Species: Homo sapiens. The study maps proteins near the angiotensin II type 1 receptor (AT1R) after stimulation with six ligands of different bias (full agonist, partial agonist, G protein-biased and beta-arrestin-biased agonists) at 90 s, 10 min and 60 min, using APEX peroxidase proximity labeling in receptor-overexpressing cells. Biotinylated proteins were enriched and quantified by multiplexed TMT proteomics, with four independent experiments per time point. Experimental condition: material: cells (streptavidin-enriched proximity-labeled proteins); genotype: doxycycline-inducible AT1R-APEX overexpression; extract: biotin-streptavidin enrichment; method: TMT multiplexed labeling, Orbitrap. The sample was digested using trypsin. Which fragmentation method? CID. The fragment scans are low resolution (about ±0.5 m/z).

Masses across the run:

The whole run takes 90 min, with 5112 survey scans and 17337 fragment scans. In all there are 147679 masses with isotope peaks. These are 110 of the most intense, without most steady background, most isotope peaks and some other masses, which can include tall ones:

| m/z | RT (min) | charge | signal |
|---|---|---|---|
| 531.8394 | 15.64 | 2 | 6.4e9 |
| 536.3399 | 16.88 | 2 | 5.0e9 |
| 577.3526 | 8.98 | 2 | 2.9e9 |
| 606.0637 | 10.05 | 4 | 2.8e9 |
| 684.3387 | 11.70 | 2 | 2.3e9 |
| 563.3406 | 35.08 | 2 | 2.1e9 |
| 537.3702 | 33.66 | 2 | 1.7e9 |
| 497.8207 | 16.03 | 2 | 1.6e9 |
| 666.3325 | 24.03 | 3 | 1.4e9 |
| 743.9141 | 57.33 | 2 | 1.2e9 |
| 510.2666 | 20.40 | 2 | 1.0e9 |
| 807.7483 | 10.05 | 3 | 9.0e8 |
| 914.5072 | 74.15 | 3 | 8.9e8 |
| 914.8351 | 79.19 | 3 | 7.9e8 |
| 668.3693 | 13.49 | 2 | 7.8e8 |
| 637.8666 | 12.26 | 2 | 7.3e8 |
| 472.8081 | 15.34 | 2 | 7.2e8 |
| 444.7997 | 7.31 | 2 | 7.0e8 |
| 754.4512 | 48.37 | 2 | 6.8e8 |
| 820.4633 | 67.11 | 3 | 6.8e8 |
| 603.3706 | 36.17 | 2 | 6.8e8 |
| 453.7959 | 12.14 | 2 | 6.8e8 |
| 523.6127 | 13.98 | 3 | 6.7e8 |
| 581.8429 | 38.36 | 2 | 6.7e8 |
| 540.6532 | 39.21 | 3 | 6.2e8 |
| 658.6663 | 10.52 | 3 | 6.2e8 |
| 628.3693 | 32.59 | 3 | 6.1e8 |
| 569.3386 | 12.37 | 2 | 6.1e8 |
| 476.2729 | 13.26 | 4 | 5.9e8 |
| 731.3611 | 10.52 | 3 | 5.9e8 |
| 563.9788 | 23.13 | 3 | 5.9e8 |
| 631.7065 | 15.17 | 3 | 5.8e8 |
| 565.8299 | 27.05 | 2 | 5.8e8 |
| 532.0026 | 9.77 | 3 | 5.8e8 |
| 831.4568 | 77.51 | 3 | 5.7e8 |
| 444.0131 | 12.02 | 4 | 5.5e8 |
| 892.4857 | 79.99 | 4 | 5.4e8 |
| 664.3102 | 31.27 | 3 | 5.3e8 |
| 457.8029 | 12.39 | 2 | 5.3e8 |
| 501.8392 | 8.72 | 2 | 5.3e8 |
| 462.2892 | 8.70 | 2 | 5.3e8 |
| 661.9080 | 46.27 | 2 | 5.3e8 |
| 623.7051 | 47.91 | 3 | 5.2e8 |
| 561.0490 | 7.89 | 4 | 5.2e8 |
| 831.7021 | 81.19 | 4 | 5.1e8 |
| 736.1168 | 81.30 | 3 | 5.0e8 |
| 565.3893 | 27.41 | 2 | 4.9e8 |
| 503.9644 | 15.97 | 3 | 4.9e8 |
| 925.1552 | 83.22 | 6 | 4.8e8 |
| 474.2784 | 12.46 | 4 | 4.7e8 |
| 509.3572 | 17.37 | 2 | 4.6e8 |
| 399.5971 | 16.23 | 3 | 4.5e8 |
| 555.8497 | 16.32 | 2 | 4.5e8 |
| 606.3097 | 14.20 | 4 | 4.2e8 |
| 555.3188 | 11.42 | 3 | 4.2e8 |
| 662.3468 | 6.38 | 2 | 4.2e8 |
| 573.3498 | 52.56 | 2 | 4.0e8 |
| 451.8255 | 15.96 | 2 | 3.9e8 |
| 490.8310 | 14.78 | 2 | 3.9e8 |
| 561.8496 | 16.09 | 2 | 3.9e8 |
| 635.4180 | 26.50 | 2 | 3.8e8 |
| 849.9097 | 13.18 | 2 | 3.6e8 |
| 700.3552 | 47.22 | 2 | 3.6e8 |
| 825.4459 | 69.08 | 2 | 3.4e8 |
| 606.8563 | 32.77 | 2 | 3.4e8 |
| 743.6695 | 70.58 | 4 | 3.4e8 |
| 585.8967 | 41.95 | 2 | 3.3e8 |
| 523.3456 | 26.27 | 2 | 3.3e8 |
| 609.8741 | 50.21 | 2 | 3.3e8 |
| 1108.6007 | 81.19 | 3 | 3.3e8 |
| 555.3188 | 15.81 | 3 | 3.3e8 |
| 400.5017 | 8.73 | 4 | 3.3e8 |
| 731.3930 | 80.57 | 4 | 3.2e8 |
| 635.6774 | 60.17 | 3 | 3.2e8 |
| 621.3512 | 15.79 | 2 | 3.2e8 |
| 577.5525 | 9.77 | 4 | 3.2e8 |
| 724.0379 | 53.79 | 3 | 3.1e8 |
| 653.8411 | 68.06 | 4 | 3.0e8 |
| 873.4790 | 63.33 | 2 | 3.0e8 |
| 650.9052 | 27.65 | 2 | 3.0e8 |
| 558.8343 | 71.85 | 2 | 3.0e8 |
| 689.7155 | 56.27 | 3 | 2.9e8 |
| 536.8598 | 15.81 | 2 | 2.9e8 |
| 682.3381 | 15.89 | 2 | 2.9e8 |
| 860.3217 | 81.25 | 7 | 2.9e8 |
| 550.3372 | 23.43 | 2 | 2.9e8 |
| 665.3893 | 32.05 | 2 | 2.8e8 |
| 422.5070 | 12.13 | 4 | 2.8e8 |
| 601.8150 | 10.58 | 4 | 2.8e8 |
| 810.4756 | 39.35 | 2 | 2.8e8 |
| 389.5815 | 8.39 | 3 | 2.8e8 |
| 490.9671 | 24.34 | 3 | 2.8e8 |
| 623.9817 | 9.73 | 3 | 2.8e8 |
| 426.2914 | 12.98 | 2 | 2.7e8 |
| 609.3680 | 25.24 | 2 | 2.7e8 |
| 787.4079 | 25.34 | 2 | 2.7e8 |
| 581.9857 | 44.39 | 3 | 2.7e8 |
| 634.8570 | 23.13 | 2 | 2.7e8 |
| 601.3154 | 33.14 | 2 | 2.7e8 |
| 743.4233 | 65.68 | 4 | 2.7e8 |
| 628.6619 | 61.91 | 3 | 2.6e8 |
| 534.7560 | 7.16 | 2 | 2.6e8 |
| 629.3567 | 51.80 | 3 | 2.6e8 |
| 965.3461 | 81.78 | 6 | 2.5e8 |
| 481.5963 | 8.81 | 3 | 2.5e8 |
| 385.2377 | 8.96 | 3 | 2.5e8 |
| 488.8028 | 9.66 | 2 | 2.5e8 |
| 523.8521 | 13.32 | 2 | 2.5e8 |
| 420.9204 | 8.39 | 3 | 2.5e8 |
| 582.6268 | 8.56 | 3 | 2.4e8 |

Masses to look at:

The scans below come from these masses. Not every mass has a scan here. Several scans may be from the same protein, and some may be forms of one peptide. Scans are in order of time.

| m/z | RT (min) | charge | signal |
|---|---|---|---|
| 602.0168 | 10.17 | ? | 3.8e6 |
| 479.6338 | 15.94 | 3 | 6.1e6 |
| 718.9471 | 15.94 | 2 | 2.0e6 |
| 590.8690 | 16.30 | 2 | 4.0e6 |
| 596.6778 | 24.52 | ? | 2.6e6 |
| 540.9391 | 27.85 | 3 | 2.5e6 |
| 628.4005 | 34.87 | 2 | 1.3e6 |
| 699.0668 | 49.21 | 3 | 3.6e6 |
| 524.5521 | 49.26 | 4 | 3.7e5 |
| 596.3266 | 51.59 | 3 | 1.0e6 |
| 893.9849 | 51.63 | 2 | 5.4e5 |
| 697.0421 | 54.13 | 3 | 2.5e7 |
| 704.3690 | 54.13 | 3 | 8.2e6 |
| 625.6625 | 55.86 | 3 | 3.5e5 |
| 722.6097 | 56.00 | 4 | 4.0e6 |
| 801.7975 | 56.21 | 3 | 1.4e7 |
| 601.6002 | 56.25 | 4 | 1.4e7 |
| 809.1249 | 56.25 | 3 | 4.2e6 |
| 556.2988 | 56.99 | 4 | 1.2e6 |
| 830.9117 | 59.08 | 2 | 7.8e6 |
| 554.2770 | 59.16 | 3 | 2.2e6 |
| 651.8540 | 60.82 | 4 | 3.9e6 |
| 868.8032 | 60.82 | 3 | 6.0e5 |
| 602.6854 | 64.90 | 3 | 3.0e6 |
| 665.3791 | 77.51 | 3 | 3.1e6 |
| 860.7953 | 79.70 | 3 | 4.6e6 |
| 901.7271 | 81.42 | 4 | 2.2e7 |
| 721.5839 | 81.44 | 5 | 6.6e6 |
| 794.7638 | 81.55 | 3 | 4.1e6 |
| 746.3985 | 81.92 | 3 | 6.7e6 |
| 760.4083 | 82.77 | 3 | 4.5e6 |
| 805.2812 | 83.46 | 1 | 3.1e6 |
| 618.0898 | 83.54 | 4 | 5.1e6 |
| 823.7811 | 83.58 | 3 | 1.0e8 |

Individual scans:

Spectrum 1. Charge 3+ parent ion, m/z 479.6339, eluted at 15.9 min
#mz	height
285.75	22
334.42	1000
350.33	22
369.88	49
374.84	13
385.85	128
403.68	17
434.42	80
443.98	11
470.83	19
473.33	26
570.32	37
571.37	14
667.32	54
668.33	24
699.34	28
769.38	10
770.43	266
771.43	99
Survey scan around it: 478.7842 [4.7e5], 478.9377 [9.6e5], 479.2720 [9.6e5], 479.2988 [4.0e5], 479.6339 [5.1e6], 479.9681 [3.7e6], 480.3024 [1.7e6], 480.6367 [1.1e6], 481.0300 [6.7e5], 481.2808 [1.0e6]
Peptide candidates:
1. (tmt)-GTTPLAPPPK(tmt): fairly high
From: RalBP1-associated Eps domain-containing protein 1 (REPS1, Q96D71)
Matched peaks: 473.33 y2; 570.32 y3; 285.75 y3(2+); 667.32 y4; 334.42 y4(2+); 369.88 y5(2+); 699.34 b5; 350.33 b5(2+); 770.43 b6; 385.85 b6(2+); 434.42 b7(2+); 571.37 y3 isotope; 668.33 y4 isotope; 771.43 b6 isotope

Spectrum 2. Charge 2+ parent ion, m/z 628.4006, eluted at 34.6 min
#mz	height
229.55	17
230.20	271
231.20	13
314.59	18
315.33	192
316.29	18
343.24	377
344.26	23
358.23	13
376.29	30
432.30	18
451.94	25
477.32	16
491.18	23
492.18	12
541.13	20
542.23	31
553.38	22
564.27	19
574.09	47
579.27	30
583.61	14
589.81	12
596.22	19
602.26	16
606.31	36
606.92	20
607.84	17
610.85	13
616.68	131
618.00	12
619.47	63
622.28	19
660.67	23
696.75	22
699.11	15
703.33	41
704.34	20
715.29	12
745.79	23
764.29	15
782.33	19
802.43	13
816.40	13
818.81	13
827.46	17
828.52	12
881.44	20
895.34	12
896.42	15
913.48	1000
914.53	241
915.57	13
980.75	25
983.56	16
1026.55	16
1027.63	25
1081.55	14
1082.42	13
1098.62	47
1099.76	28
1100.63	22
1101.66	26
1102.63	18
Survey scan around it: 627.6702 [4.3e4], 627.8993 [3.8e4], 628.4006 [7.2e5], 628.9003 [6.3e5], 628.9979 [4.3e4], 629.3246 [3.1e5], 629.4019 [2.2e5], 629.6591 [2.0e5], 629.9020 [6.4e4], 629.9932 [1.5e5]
Peptide candidates:
1. (tmt)-IPIAGTVVTR: high
From: Rho guanine nucleotide exchange factor 6 (ARHGEF6, Q15052)
Matched peaks: 703.33 y7; 913.48 y9; 343.24 b1; 553.38 b3; 881.44 b7; 980.75 b8; 606.31 b4-18; 315.33 a1; 619.47 prec-18(2+); 704.34 y7 isotope; 914.53 y9 isotope

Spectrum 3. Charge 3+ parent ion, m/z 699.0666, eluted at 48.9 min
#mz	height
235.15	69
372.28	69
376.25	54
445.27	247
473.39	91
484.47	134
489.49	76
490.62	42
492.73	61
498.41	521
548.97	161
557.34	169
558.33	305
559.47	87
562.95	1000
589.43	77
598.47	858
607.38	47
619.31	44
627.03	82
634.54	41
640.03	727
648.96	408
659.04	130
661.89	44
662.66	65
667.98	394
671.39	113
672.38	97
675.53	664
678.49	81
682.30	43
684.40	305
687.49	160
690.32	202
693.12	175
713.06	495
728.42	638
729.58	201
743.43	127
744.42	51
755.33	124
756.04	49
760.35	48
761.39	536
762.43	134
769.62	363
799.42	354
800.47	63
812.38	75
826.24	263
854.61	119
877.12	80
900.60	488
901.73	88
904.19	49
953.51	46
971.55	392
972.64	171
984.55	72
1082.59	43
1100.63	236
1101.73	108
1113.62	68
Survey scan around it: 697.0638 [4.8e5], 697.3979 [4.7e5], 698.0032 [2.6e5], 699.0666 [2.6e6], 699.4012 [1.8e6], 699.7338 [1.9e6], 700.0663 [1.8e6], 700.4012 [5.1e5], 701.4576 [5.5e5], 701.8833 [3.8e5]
Peptide candidates:
1. (tmt)-IFVTAPHEATAGIIGVNR: high
From: Clathrin heavy chain 1 (CLTC, Q00610)
Matched peaks: 445.27 y4; 558.33 y5; 671.39 y6; 728.42 y7; 799.42 y8; 900.60 y9; 971.55 y10; 1100.63 y11; 619.31 y12(2+); 667.98 y13(2+); 877.12 y17(2+); 589.43 b3; 690.32 b4; 761.39 b5; 498.41 b7(2+); 562.95 b8(2+); 598.47 b9(2+); 648.96 b10(2+); 684.40 b11(2+); 713.06 b12(2+); 769.62 b13(2+); 826.24 b14(2+); 854.61 b15(2+); 904.19 b16(2+); 953.51 y10-18; 1082.59 y11-18; 659.04 y13-18(2+); 743.43 b5-18; 640.03 b10-18(2+); 675.53 b11-18(2+); 693.12 prec-18(3+); 559.47 y5 isotope; 729.58 y7 isotope; 744.42 b5-18 isotope; 762.43 b5 isotope; 800.47 y8 isotope; 901.73 y9 isotope; 972.64 y10 isotope; 1101.73 y11 isotope

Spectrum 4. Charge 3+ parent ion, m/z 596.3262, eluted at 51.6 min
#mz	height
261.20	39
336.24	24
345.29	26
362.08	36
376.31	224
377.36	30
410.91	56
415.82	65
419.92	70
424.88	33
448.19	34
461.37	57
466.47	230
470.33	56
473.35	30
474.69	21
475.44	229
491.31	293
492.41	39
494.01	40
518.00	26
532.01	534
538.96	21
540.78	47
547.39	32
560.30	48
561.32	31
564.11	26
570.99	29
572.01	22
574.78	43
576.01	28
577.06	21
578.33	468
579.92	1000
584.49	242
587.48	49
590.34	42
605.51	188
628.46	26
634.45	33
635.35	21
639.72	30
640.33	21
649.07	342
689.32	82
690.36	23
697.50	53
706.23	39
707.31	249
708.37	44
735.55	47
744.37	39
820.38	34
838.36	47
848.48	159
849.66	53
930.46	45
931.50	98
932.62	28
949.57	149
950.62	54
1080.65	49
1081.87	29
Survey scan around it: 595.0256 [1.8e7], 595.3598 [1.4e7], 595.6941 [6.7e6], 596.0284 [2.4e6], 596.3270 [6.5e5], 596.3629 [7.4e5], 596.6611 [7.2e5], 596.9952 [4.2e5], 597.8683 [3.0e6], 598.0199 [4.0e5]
Peptide candidates:
1. (tmt)-IGFSTLTMESDK(tmt): high
From: Clathrin heavy chain 1 (CLTC, Q00610) (or a close relative)
Matched peaks: 376.31 y1; 491.31 y2; 578.33 y3; 707.31 y4; 838.36 y5; 470.33 y6(2+); 547.39 b3; 634.45 b4; 735.55 b5; 848.48 b6; 949.57 b7; 475.44 b7(2+); 1080.65 b8; 540.78 b8(2+); 605.51 b9(2+); 649.07 b10(2+); 473.35 y2-18; 560.30 y3-18; 689.32 y4-18; 820.38 y5-18; 931.50 b7-18; 466.47 b7-18(2+); 532.01 b8-18(2+); 377.36 y1 isotope; 492.41 y2 isotope; 708.37 y4 isotope; 849.66 b6 isotope; 932.62 b7-18 isotope; 950.62 b7 isotope

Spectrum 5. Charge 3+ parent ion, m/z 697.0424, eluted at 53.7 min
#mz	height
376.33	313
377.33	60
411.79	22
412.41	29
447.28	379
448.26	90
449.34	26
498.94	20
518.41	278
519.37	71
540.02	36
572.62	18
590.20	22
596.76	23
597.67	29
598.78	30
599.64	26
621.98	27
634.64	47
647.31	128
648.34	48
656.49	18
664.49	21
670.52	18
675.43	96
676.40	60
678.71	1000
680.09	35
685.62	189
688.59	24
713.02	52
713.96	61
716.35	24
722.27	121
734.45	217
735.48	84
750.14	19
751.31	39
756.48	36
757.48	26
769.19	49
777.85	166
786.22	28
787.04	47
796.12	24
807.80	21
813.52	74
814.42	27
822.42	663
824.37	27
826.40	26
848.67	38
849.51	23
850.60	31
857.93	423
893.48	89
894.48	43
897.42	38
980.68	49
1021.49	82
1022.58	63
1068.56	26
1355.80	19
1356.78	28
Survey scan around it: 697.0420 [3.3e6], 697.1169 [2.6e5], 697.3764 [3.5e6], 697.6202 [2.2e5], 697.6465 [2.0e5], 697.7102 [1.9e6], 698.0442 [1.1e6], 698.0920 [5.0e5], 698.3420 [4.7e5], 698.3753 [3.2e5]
Peptide candidates:
1. (tmt)-FNALFAQGNYSEAAK(tmt): high
From: Clathrin heavy chain 1 (CLTC, Q00610)
Matched peaks: 376.33 y1; 447.28 y2; 518.41 y3; 647.31 y4; 734.45 y5; 897.42 y6; 1068.56 y8; 598.78 y9(2+); 675.43 b4; 822.42 b5; 893.48 b6; 1021.49 b7; 540.02 b8(2+); 1355.80 b10; 678.71 b10(2+); 722.27 b11(2+); 716.35 y5-18; 777.85 b12-18(2+) or b12-17(2+); 448.26 y2 isotope; 519.37 y3 isotope; 648.34 y4 isotope; 735.48 y5 isotope; 894.48 b6 isotope; 1022.58 b7 isotope

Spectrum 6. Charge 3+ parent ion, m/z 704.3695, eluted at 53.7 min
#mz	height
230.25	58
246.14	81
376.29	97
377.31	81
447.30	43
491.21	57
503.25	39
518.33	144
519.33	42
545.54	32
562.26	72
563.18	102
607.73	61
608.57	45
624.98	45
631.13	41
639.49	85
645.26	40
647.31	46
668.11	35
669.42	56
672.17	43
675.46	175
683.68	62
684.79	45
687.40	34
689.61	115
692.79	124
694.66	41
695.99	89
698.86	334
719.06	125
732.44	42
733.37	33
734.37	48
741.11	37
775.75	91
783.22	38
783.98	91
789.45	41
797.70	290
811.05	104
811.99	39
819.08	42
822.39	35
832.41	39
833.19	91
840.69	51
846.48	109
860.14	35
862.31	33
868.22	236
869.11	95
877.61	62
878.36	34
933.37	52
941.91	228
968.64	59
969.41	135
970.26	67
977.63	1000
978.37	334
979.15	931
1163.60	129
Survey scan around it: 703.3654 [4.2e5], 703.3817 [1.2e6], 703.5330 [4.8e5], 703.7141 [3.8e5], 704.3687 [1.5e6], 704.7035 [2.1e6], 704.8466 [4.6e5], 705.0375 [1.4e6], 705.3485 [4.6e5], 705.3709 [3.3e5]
Compared with scan 5, this peptide measures about 21.98 Da heavier. The peaks in common include scan 5's b4, b5, y1, y2 and y3. Shifted by that mass: that scan's y4 to 669.42.
Peptide candidates:
1. (tmt)-FNALFAQGNYSEAAK(tmt), carrying a sodium ion in place of a proton (+21.982 Da) at an undetermined site: fairly high
From: Clathrin heavy chain 1 (CLTC, Q00610)
Matched peaks: 376.29 y1; 447.30 y2; 518.33 y3; 669.42 y4; 645.26 y10(2+); 719.06 y11(2+); 775.75 y12(2+); 811.05 y13(2+); 868.22 y14(2+); 491.21 b2; 246.14 b2(2+); 562.26 b3; 675.46 b4; 822.39 b5; 797.70 b12(2+); 833.19 b13(2+); 519.33 y3 isotope

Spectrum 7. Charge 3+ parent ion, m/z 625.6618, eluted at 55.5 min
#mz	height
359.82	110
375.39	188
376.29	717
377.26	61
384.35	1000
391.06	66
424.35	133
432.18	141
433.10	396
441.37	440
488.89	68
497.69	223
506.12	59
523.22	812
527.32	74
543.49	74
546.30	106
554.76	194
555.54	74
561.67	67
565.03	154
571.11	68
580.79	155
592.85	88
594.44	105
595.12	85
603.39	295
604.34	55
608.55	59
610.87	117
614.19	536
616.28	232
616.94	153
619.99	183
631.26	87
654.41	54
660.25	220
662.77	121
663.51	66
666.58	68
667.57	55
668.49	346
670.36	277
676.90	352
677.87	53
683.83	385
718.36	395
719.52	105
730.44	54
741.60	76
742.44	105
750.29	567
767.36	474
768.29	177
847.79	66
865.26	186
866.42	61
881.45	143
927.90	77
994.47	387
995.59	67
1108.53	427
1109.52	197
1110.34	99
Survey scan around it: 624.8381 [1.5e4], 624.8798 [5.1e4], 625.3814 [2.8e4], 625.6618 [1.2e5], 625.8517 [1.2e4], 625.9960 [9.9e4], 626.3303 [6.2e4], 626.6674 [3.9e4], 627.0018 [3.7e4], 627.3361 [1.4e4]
Peptide candidates:
1. (tmt)-STDNAFENPFFK(tmt): high
From: Disabled homolog 2 (DAB2, P98082)
Matched peaks: 376.29 y1; 523.22 y2; 670.36 y3; 767.36 y4; 384.35 y4(2+); 881.45 y5; 441.37 y5(2+); 718.36 b5; 359.82 b5(2+); 865.26 b6; 433.10 b6(2+); 994.47 b7; 497.69 b7(2+); 1108.53 b8; 554.76 b8(2+); 603.39 b9(2+); 676.90 b10(2+); 750.29 b11(2+); 424.35 b6-18(2+); 488.89 b7-18(2+); 594.44 b9-18(2+); 619.99 prec-18(3+); 377.26 y1 isotope; 719.52 b5 isotope; 768.29 y4 isotope; 866.42 b6 isotope; 995.59 b7 isotope; 1109.52 b8 isotope

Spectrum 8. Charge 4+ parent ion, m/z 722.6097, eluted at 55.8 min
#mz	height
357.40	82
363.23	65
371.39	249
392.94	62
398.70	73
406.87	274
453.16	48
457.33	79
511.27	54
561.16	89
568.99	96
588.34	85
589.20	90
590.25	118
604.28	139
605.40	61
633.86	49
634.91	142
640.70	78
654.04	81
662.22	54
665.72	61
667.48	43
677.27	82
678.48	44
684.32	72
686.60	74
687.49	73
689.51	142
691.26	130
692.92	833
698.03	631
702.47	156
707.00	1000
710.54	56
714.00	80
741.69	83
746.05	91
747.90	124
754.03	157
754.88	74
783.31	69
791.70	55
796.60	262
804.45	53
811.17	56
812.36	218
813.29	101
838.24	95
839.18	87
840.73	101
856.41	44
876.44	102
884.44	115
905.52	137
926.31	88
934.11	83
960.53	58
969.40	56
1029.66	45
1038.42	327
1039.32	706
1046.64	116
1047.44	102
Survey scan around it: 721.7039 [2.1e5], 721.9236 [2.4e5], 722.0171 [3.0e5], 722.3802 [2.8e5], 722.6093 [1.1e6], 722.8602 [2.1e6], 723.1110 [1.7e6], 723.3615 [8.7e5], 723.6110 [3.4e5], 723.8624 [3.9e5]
Peptide candidates:
1. (tmt)-NLM(ox)HAPQVADAILGNQMFTHYDR: fairly high
2. (tmt)-NLMH(ox)APQVADAILGNQMFTHYDR: very low
The peaks do not settle the modification site.
From: Clathrin heavy chain 1 (CLTC, Q00610)
Matched peaks, assuming the first: 453.16 y3; 590.25 y4; 691.26 y5; 838.24 y6; 969.40 y7; 634.91 y10(2+); 747.90 y12(2+); 783.31 y13(2+); 840.73 y14(2+); 561.16 y14(3+); 876.44 y15(2+); 926.31 y16(2+); 1038.42 y18(2+); 692.92 y18(3+); 457.33 b2; 604.28 b3; 371.39 b4(2+); 812.36 b5; 406.87 b5(2+); 568.99 b8(2+); 754.03 b12(2+); 605.40 b3 isotope; 813.29 b5 isotope

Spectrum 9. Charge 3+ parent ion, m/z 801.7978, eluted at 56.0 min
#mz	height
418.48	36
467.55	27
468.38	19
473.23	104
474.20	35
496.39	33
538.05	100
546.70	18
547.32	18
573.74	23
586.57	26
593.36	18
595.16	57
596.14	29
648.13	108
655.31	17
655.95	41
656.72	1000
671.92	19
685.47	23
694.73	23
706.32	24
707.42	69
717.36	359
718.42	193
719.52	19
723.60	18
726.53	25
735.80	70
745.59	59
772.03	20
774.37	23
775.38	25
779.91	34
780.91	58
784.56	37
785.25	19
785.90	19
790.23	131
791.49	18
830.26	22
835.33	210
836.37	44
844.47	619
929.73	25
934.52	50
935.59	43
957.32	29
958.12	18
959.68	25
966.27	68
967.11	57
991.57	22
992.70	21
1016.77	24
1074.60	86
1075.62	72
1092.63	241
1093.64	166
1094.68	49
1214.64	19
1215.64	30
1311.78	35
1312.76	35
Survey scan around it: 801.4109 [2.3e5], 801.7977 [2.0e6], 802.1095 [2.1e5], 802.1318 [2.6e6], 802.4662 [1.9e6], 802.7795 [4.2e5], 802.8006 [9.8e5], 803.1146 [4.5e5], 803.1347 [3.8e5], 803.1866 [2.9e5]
Peptide candidates:
1. (tmt)-LHIIEVGTPPTGNQPFPK(tmt): high
From: Clathrin heavy chain 1 (CLTC, Q00610)
Matched peaks: 473.23 y2; 717.36 y4; 1214.64 y9; 1311.78 y10; 656.72 y10(2+); 593.36 b3; 706.32 b4; 934.52 b6; 991.57 b7; 1092.63 b8; 779.91 b13(2+); 1074.60 b8-18; 538.05 b8-18(2+); 474.20 y2 isotope; 718.42 y4 isotope; 1075.62 b8-18 isotope; 1093.64 b8 isotope; 1312.76 y10 isotope

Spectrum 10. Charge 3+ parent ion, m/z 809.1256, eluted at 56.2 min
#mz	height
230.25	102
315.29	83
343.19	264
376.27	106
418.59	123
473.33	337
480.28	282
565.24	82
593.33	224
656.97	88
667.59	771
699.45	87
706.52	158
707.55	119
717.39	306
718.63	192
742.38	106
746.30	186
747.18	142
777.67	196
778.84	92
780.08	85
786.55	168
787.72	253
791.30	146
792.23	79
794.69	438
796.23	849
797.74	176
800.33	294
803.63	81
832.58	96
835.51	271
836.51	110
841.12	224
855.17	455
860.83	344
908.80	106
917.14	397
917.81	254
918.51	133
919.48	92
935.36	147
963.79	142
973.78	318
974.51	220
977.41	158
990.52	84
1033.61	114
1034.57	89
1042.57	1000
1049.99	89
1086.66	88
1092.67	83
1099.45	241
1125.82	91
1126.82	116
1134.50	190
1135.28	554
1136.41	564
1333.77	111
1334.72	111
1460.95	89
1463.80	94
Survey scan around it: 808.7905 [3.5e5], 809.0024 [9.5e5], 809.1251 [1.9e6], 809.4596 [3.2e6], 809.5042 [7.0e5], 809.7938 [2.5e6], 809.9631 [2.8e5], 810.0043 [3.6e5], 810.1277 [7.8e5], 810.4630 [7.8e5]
Peptide candidates: no confident match

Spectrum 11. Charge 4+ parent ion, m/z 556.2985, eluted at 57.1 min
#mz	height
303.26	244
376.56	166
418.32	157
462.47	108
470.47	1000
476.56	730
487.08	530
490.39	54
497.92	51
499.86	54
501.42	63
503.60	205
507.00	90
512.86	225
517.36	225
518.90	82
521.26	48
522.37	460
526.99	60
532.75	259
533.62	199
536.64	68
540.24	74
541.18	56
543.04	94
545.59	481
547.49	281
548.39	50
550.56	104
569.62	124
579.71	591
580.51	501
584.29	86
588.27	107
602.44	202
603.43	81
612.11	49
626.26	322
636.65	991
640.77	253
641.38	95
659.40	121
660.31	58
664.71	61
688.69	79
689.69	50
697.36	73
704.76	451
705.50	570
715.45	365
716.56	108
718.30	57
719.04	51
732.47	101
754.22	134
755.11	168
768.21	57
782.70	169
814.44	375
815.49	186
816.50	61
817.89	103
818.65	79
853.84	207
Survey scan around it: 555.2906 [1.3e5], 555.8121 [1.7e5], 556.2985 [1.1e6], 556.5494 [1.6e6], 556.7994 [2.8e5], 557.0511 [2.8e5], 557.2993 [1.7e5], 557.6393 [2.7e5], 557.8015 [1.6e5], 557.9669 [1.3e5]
Peptide candidates: no reliable match

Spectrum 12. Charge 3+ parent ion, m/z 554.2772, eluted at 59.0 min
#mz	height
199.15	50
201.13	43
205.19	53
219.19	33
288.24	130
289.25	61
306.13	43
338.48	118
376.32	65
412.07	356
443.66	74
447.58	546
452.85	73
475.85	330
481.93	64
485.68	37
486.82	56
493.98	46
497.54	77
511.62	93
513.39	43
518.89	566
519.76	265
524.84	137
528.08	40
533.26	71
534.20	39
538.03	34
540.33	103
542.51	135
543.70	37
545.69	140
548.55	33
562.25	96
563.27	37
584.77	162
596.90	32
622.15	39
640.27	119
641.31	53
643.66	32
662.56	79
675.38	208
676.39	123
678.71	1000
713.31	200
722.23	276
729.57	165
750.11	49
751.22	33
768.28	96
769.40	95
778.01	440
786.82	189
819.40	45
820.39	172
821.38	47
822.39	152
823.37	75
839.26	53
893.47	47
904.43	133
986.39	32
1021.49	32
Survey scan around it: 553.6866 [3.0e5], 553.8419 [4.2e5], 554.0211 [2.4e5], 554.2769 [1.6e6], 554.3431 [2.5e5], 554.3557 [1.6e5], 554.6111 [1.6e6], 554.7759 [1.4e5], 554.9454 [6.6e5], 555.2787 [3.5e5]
Relative to scan 5, this peptide measures about 428.30 Da lighter. Recurring here: that scan's b4, b5, b6, b7, b10(2+) and b11(2+). Moved by the same mass: scan 5's y4 to 219.19 (y2 here), y5 to 306.13 (y3 here), y8 to 640.27 (y6 here).
Peptide candidates:
1. (tmt)-FNALFAQGNYSEA: fairly high
From: Clathrin heavy chain 1 (CLTC, Q00610)
Matched peaks: 219.19 y2; 306.13 y3; 640.27 y6; 768.28 y7; 839.26 y8; 986.39 y9; 562.25 b3; 675.38 b4; 338.48 b4(2+); 822.39 b5; 893.47 b6; 447.58 b6(2+); 1021.49 b7; 511.62 b7(2+); 596.90 b9(2+); 678.71 b10(2+); 722.23 b11(2+); 786.82 b12(2+); 201.13 y2-18; 288.24 y3-18; 563.27 b3 isotope; 641.31 y6 isotope; 823.37 b5 isotope

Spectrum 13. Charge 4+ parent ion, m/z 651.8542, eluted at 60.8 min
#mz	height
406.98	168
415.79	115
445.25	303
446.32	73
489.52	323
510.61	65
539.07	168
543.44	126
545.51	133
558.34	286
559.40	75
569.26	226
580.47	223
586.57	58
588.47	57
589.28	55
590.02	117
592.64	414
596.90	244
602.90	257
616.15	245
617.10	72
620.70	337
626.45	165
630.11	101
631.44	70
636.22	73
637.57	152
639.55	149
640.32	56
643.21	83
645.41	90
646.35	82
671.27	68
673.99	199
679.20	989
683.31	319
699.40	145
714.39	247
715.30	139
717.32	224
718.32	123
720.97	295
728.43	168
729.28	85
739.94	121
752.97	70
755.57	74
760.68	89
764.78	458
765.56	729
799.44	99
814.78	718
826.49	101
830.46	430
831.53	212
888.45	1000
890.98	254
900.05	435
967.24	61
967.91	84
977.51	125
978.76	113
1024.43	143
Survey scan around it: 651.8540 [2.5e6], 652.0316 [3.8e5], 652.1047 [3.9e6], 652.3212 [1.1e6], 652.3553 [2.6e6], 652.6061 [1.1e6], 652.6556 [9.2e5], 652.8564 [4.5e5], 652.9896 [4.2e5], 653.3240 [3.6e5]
Against scan 3, the neutral mass is about 509.21 Da heavier. Shared peaks include scan 3's y4, y5, y6, y7 and y8. Moved by the same mass, divided by the ion's charge: scan 3's b12(2+) to 967.91 (b17(2+) here).
Peptide candidates:
1. (tmt)-ISGETIFVTAPHEATAGIIGVNR with a sodium ion in place of a proton (+21.982 Da); the site is not settled: fairly high
From: Clathrin heavy chain 1 (CLTC, Q00610)
Matched peaks: 445.25 y4; 558.34 y5; 671.27 y6; 728.43 y7; 799.44 y8; 679.20 y13(2+); 714.39 y14(2+); 764.78 y15(2+); 814.78 y16(2+); 888.45 y17(2+); 592.64 y17(3+); 717.32 b5; 830.46 b6; 977.51 b7; 967.91 b17(2+); 446.32 y4 isotope; 559.40 y5 isotope; 718.32 b5 isotope; 729.28 y7 isotope; 831.53 b6 isotope

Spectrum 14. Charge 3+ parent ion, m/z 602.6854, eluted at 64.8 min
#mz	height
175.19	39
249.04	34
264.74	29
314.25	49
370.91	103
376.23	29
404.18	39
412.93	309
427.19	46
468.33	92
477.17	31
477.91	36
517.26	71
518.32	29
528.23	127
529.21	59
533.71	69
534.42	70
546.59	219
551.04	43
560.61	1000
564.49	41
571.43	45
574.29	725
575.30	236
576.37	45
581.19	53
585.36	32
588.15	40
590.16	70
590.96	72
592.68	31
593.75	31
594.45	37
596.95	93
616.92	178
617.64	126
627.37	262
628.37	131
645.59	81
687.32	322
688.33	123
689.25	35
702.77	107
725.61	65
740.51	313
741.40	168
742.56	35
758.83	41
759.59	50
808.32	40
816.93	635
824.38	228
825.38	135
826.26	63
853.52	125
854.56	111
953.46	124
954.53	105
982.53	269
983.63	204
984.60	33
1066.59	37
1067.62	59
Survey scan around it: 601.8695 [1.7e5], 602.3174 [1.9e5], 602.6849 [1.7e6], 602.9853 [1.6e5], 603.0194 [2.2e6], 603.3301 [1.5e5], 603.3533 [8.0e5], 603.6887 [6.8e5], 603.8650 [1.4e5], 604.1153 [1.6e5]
Peptide candidates:
1. (tmt)-AVQVLIEHIGNLDR: high
From: Clathrin heavy chain 1 (CLTC, Q00610)
Matched peaks: 175.19 y1; 517.26 y4; 574.29 y5; 687.32 y6; 824.38 y7; 412.93 y7(2+); 953.46 y8; 477.17 y8(2+); 1066.59 y9; 533.71 y9(2+); 528.23 b3; 627.37 b4; 740.51 b5; 370.91 b5(2+); 853.52 b6; 982.53 b7; 560.61 b8(2+); 616.92 b9(2+); 645.59 b10(2+); 702.77 b11(2+); 758.83 b12(2+); 816.93 b13(2+); 468.33 y8-18(2+); 596.95 prec-18(3+); 518.32 y4 isotope; 529.21 b3 isotope; 575.30 y5 isotope; 628.37 b4 isotope; 688.33 y6 isotope; 741.40 b5 isotope; 825.38 y7 isotope; 983.63 b7 isotope

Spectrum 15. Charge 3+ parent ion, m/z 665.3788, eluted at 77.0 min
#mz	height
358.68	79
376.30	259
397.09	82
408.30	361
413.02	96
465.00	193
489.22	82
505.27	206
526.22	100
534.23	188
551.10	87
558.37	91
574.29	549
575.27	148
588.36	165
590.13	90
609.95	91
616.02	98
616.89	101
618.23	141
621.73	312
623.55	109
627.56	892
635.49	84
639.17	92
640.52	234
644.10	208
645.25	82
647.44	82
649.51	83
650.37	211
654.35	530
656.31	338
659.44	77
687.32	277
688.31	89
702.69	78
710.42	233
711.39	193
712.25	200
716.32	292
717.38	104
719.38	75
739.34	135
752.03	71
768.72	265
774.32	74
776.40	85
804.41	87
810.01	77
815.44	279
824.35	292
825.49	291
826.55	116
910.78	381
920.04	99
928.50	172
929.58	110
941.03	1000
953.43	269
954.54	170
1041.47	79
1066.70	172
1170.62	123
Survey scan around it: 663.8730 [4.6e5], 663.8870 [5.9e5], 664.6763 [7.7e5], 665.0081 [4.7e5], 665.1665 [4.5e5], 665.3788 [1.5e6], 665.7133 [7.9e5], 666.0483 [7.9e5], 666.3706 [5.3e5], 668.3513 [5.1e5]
Compared with scan 14, the neutral mass is about 188.08 Da heavier. Recurring here: that scan's y5, y6, y7 and y8. Moved by the same mass: scan 14's b3 to 716.32 (b5 here), b4 to 815.44 (b6 here), b5 to 928.50 (b7 here), b6 to 1041.47 (b8 here), b7 to 1170.62 (b9 here).
Peptide candidates:
1. (tmt)-TSAVQVLIEHIGNLDR: high
From: Clathrin heavy chain 1 (CLTC, Q00610)
Matched peaks: 574.29 y5; 687.32 y6; 824.35 y7; 953.43 y8; 534.23 y9(2+); 489.22 b3; 588.36 b4; 716.32 b5; 358.68 b5(2+); 815.44 b6; 408.30 b6(2+); 928.50 b7; 1041.47 b8; 1170.62 b9; 654.35 b10(2+); 739.34 b12(2+); 910.78 b15(2+); 659.44 prec-18(3+); 575.27 y5 isotope; 688.31 y6 isotope; 717.38 b5 isotope; 929.58 b7 isotope; 954.54 y8 isotope

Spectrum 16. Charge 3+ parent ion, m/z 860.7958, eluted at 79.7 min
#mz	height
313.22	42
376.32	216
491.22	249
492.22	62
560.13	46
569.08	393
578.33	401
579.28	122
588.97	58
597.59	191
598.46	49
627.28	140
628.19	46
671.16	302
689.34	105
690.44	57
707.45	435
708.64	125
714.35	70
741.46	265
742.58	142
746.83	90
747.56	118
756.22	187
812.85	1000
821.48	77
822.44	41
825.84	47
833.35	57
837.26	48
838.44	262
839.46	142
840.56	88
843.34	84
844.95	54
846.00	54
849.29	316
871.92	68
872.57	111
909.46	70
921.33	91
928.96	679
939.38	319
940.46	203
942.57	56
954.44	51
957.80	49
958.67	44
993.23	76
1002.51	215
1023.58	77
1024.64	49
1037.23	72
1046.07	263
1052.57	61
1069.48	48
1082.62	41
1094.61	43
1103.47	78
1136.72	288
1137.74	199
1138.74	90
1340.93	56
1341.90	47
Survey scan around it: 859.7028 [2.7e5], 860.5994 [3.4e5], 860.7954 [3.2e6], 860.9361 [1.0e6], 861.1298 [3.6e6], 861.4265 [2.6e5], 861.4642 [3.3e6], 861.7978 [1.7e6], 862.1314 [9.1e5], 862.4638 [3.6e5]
Compared with scan 4, this peptide measures about 793.41 Da heavier. The peaks in common include scan 4's y1, y2, y3 and y4. Shifted by that mass, divided by the ion's charge: that scan's b3 to 1340.93 (b11 here), b9(2+) to 1002.51 (b17(2+) here).
Peptide candidates:
1. (tmt)-NLGINPANIGFSTLTMESDK(tmt): high
From: Clathrin heavy chain 1 (CLTC, Q00610) (or a close relative)
Matched peaks: 376.32 y1; 491.22 y2; 578.33 y3; 707.45 y4; 939.38 y6; 1052.57 y7; 627.28 b4; 741.46 b5; 909.46 b7; 1023.58 b8; 1136.72 b9; 569.08 b9(2+); 597.59 b10(2+); 1340.93 b11; 671.16 b11(2+); 1002.51 b17(2+); 689.34 y4-18; 921.33 y6-18; 756.22 b13-18(2+); 812.85 b14-18(2+); 993.23 b17-18(2+); 838.44 y5 or b6; 492.22 y2 isotope; 579.28 y3 isotope; 628.19 b4 isotope; 708.64 y4 isotope; 742.58 b5 isotope; 940.46 y6 isotope; 1024.64 b8 isotope; 1137.74 b9 isotope; 1341.90 b11 isotope

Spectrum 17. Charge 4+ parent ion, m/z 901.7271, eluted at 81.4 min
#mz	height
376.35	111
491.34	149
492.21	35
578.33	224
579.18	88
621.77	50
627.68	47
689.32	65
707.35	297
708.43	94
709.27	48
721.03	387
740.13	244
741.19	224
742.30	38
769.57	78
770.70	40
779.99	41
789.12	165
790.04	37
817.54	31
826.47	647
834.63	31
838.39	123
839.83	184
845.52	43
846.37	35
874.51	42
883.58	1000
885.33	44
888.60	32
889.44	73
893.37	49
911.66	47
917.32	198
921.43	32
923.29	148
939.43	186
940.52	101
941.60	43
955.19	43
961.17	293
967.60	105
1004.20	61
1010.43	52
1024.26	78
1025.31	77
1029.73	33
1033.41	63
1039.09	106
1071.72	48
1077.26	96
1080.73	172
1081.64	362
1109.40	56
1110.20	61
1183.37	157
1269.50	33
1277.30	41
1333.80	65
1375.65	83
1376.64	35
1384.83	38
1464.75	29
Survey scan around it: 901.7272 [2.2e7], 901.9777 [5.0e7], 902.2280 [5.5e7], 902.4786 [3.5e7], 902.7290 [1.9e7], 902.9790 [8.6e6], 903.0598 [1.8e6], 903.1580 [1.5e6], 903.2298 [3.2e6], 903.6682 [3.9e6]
Against scan 16, this peptide measures about 1023.51 Da heavier. Shared peaks include that scan's y1, y2, y3, y4 and y6. Moved by the same mass, divided by the ion's charge: that scan's b9(2+) to 1080.73 (b17(2+) here).
Peptide candidates:
1. (tmt)-FQEHLQLQNLGINPANIGFSTLTMESDK(tmt): fairly high
From: Clathrin heavy chain 1 (CLTC, Q00610)
Matched peaks: 376.35 y1; 491.34 y2; 578.33 y3; 707.35 y4; 838.39 y5; 939.43 y6; 769.57 b11(2+); 1024.26 b16(2+); 1080.73 b17(2+); 689.32 y4-18; 921.43 y6-18; 1110.20 y19-18(2+); 492.21 y2 isotope; 579.18 y3 isotope; 708.43 y4 isotope; 940.52 y6 isotope

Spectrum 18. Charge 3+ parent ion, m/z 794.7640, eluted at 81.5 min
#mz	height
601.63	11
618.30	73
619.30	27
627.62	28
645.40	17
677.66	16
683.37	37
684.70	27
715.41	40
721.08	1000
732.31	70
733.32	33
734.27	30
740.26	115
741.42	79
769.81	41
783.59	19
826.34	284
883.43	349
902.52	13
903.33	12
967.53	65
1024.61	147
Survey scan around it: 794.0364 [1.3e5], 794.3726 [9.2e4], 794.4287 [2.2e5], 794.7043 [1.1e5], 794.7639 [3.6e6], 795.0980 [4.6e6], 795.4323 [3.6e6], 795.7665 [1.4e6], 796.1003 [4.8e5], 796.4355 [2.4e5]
Peptide candidates:
1. (tmt)-FQEHLQLQNLGINPANIGF: fairly high
From: Clathrin heavy chain 1 (CLTC, Q00610)
Matched peaks: 618.30 y6; 732.31 y7; 902.52 y9; 627.62 b8(2+); 826.34 b12(2+); 883.43 b13(2+); 715.41 y7-17; 619.30 y6 isotope; 733.32 y7 isotope

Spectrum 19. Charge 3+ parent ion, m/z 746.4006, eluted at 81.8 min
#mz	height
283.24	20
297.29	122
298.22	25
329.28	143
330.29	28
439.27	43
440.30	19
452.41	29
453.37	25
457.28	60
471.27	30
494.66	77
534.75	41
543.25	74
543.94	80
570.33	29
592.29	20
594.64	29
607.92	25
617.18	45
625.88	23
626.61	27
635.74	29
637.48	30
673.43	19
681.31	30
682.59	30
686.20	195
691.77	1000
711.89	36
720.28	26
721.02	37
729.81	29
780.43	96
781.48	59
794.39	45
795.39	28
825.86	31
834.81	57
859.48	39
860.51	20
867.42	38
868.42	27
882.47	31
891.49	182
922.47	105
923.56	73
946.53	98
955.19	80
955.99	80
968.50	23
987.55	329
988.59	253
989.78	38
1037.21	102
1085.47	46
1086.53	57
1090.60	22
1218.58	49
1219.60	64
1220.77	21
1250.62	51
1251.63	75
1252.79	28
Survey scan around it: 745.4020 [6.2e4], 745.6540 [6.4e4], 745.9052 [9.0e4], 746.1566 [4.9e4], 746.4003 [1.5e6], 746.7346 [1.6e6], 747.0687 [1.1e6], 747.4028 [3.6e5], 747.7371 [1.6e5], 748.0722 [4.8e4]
Peptide candidates:
1. (tmt)-FQSVPAQPGQTSPLLQYF: high
From: Clathrin heavy chain 1 (CLTC, Q00610)
Matched peaks: 329.28 y2; 457.28 y3; 570.33 y4; 780.43 y6; 867.42 y7; 968.50 y8; 1250.62 y11; 592.29 b3; 859.48 b6; 987.55 b7; 686.20 b11(2+); 955.19 b16(2+); 439.27 y3-18; 673.43 b4-18; 781.48 y6 isotope; 860.51 b6 isotope; 868.42 y7 isotope; 988.59 b7 isotope

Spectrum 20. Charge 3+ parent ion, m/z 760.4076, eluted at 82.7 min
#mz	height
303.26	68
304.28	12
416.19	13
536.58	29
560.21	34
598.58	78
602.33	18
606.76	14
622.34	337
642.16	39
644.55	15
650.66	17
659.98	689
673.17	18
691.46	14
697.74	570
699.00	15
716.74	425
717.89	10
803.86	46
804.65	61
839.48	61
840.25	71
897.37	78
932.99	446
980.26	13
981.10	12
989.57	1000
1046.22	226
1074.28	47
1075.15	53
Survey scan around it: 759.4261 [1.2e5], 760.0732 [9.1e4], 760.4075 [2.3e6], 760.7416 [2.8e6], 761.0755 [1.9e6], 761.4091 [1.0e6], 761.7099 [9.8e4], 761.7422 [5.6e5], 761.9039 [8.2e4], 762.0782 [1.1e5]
Peptide candidates:
1. (tmt)-LLEMNLMHAPQVADAILGN: high
From: Clathrin heavy chain 1 (CLTC, Q00610)
Matched peaks: 303.26 y3; 642.16 b9(2+); 803.86 b12(2+); 897.37 b14(2+); 1074.28 b18(2+)

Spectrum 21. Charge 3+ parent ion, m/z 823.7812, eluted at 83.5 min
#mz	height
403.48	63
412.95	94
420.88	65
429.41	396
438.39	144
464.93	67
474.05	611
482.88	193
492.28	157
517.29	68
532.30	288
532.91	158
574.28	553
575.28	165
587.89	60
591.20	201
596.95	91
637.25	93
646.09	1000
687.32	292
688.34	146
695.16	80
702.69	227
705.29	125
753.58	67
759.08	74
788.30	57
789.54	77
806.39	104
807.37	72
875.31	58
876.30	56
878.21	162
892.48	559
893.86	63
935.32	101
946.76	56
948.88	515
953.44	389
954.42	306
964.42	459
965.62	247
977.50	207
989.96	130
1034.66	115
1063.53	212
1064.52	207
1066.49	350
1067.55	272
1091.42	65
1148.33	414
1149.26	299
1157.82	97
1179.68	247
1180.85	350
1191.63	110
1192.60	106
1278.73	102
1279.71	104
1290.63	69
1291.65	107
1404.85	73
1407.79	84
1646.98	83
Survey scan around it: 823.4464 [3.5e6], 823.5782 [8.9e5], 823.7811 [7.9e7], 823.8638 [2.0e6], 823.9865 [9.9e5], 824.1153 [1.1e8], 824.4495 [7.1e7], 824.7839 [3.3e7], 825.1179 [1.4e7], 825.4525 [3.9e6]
Relative to scan 15, this peptide measures about 475.21 Da heavier. Shared peaks include scan 15's y5, y6 and y8. Moved by the same mass, divided by the ion's charge: that scan's b3 to 964.42 (b7 here), b4 to 1063.53 (b8 here), b5 to 1191.63 (b9 here), b6 to 1290.63 (b10 here), b6(2+) to 646.09 (b10(2+) here).
Peptide candidates:
1. (tmt)-FDVNTSAVQVLIEHIGNLDR: high
From: Clathrin heavy chain 1 (CLTC, Q00610)
Matched peaks: 517.29 y4; 574.28 y5; 687.32 y6; 412.95 y7(2+); 953.44 y8; 1066.49 y9; 1179.68 y10; 1278.73 y11; 753.58 y13(2+); 989.96 y18(2+); 492.28 b2; 591.20 b3; 705.29 b4; 806.39 b5; 964.42 b7; 482.88 b7(2+); 1063.53 b8; 532.30 b8(2+); 1191.63 b9; 1290.63 b10; 646.09 b10(2+); 702.69 b11(2+); 759.08 b12(2+); 892.48 b14(2+); 948.88 b15(2+); 977.50 b16(2+); 1148.33 b19(2+); 788.30 b5-18; 875.31 b6-18; 637.25 b10-18(2+) or b10-17(2+); 575.28 y5 isotope; 965.62 b7 isotope; 1067.55 y9 isotope; 1279.71 y11 isotope

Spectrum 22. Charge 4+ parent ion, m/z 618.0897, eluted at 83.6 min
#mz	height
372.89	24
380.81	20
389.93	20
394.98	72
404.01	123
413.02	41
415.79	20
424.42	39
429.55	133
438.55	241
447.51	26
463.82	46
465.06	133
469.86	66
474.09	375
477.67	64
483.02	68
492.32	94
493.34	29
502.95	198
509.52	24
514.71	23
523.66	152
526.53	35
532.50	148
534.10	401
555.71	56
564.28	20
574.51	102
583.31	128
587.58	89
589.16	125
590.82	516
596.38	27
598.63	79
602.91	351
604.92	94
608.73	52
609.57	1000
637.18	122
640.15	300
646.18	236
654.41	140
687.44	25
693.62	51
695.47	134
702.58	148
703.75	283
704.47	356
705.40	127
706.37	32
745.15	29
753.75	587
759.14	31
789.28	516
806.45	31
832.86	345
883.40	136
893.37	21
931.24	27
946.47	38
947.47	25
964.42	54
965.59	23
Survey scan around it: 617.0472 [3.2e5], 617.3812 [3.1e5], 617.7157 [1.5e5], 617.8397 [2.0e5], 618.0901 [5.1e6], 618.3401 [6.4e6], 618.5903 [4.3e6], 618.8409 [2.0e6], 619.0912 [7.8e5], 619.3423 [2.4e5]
The same neutral mass as scan 21, in a different charge state and at about the same time. Shared peaks include that scan's b2, b7, b8(2+), b10(2+), b11(2+), y5 and y13(2+).
Peptide candidates:
1. (tmt)-FDVNTSAVQVLIEHIGNLDR: high
From: Clathrin heavy chain 1 (CLTC, Q00610)
Matched peaks: 574.51 y5; 534.10 y9(2+); 590.82 y10(2+); 640.15 y11(2+); 703.75 y12(2+); 753.75 y13(2+); 502.95 y13(3+); 789.28 y14(2+); 832.86 y15(2+); 589.16 y16(3+); 492.32 b2; 893.37 b6; 964.42 b7; 532.50 b8(2+); 646.18 b10(2+); 702.58 b11(2+); 946.47 b7-18; 493.34 b2 isotope; 965.59 b7 isotope

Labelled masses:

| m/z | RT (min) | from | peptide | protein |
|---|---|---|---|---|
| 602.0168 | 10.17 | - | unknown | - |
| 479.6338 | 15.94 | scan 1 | (tmt)-GTTPLAPPPK(tmt) | REPS1 |
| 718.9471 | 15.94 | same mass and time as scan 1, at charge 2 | (tmt)-GTTPLAPPPK(tmt) | REPS1 |
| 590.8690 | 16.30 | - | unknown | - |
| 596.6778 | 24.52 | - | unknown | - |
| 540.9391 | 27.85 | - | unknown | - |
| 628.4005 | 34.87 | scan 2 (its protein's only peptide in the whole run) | (tmt)-IPIAGTVVTR | ARHGEF6 (rests on one peptide) |
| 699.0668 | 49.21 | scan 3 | (tmt)-IFVTAPHEATAGIIGVNR | CLTC |
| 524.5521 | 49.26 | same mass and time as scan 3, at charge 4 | (tmt)-IFVTAPHEATAGIIGVNR | CLTC |
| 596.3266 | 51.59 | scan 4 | (tmt)-IGFSTLTMESDK(tmt) | CLTC (or a close relative) |
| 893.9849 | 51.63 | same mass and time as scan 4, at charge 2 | (tmt)-IGFSTLTMESDK(tmt) | CLTC (or a close relative) |
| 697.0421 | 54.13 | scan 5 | (tmt)-FNALFAQGNYSEAAK(tmt) | CLTC |
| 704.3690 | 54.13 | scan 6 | (tmt)-FNALFAQGNYSEAAK(tmt) + a sodium ion in place of a proton (+21.982 Da) (site open) | CLTC |
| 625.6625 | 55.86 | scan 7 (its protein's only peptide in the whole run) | (tmt)-STDNAFENPFFK(tmt) | DAB2 (rests on one peptide) |
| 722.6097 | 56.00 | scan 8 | (tmt)-NLM(ox)HAPQVADAILGNQMFTHYDR (site uncertain) | CLTC |
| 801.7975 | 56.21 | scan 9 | (tmt)-LHIIEVGTPPTGNQPFPK(tmt) | CLTC |
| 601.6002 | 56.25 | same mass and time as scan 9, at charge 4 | (tmt)-LHIIEVGTPPTGNQPFPK(tmt) | CLTC |
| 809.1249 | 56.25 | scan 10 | unknown | - |
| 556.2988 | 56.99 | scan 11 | unknown | - |
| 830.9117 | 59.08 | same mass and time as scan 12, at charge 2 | (tmt)-FNALFAQGNYSEA | CLTC |
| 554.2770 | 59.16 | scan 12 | (tmt)-FNALFAQGNYSEA | CLTC |
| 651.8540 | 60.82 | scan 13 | (tmt)-ISGETIFVTAPHEATAGIIGVNR with a sodium ion in place of a proton (+21.982 Da); the site is not settled | CLTC |
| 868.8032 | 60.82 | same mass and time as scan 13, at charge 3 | (tmt)-ISGETIFVTAPHEATAGIIGVNR with a sodium ion in place of a proton (+21.982 Da) (unlocalised) | CLTC |
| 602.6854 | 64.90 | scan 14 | (tmt)-AVQVLIEHIGNLDR | CLTC |
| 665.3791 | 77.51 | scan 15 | (tmt)-TSAVQVLIEHIGNLDR | CLTC |
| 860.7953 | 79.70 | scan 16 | (tmt)-NLGINPANIGFSTLTMESDK(tmt) | CLTC (or a close relative) |
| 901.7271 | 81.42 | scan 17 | (tmt)-FQEHLQLQNLGINPANIGFSTLTMESDK(tmt) | CLTC |
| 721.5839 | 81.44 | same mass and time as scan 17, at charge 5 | (tmt)-FQEHLQLQNLGINPANIGFSTLTMESDK(tmt) | CLTC |
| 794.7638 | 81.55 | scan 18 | (tmt)-FQEHLQLQNLGINPANIGF | CLTC |
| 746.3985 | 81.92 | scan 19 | (tmt)-FQSVPAQPGQTSPLLQYF | CLTC |
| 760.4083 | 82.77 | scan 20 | (tmt)-LLEMNLMHAPQVADAILGN | CLTC |
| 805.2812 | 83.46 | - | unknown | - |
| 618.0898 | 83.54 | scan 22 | (tmt)-FDVNTSAVQVLIEHIGNLDR | CLTC |
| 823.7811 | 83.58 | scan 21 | (tmt)-FDVNTSAVQVLIEHIGNLDR | CLTC |

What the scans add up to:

- Scans 3, 4, 5, 6, 8, 9, 12, 13, 14, 15, 16, 17, 18, 19, 20, 21 and 22: 15 peptides of Clathrin heavy chain 1 (CLTC, Q00610). These scans cover residues 9-36, 228-245, 298-320, 368-382, 401-418, 584-610 and 1075-1094 of its 1675 residues. 2 of the peptides could also come from a close relative.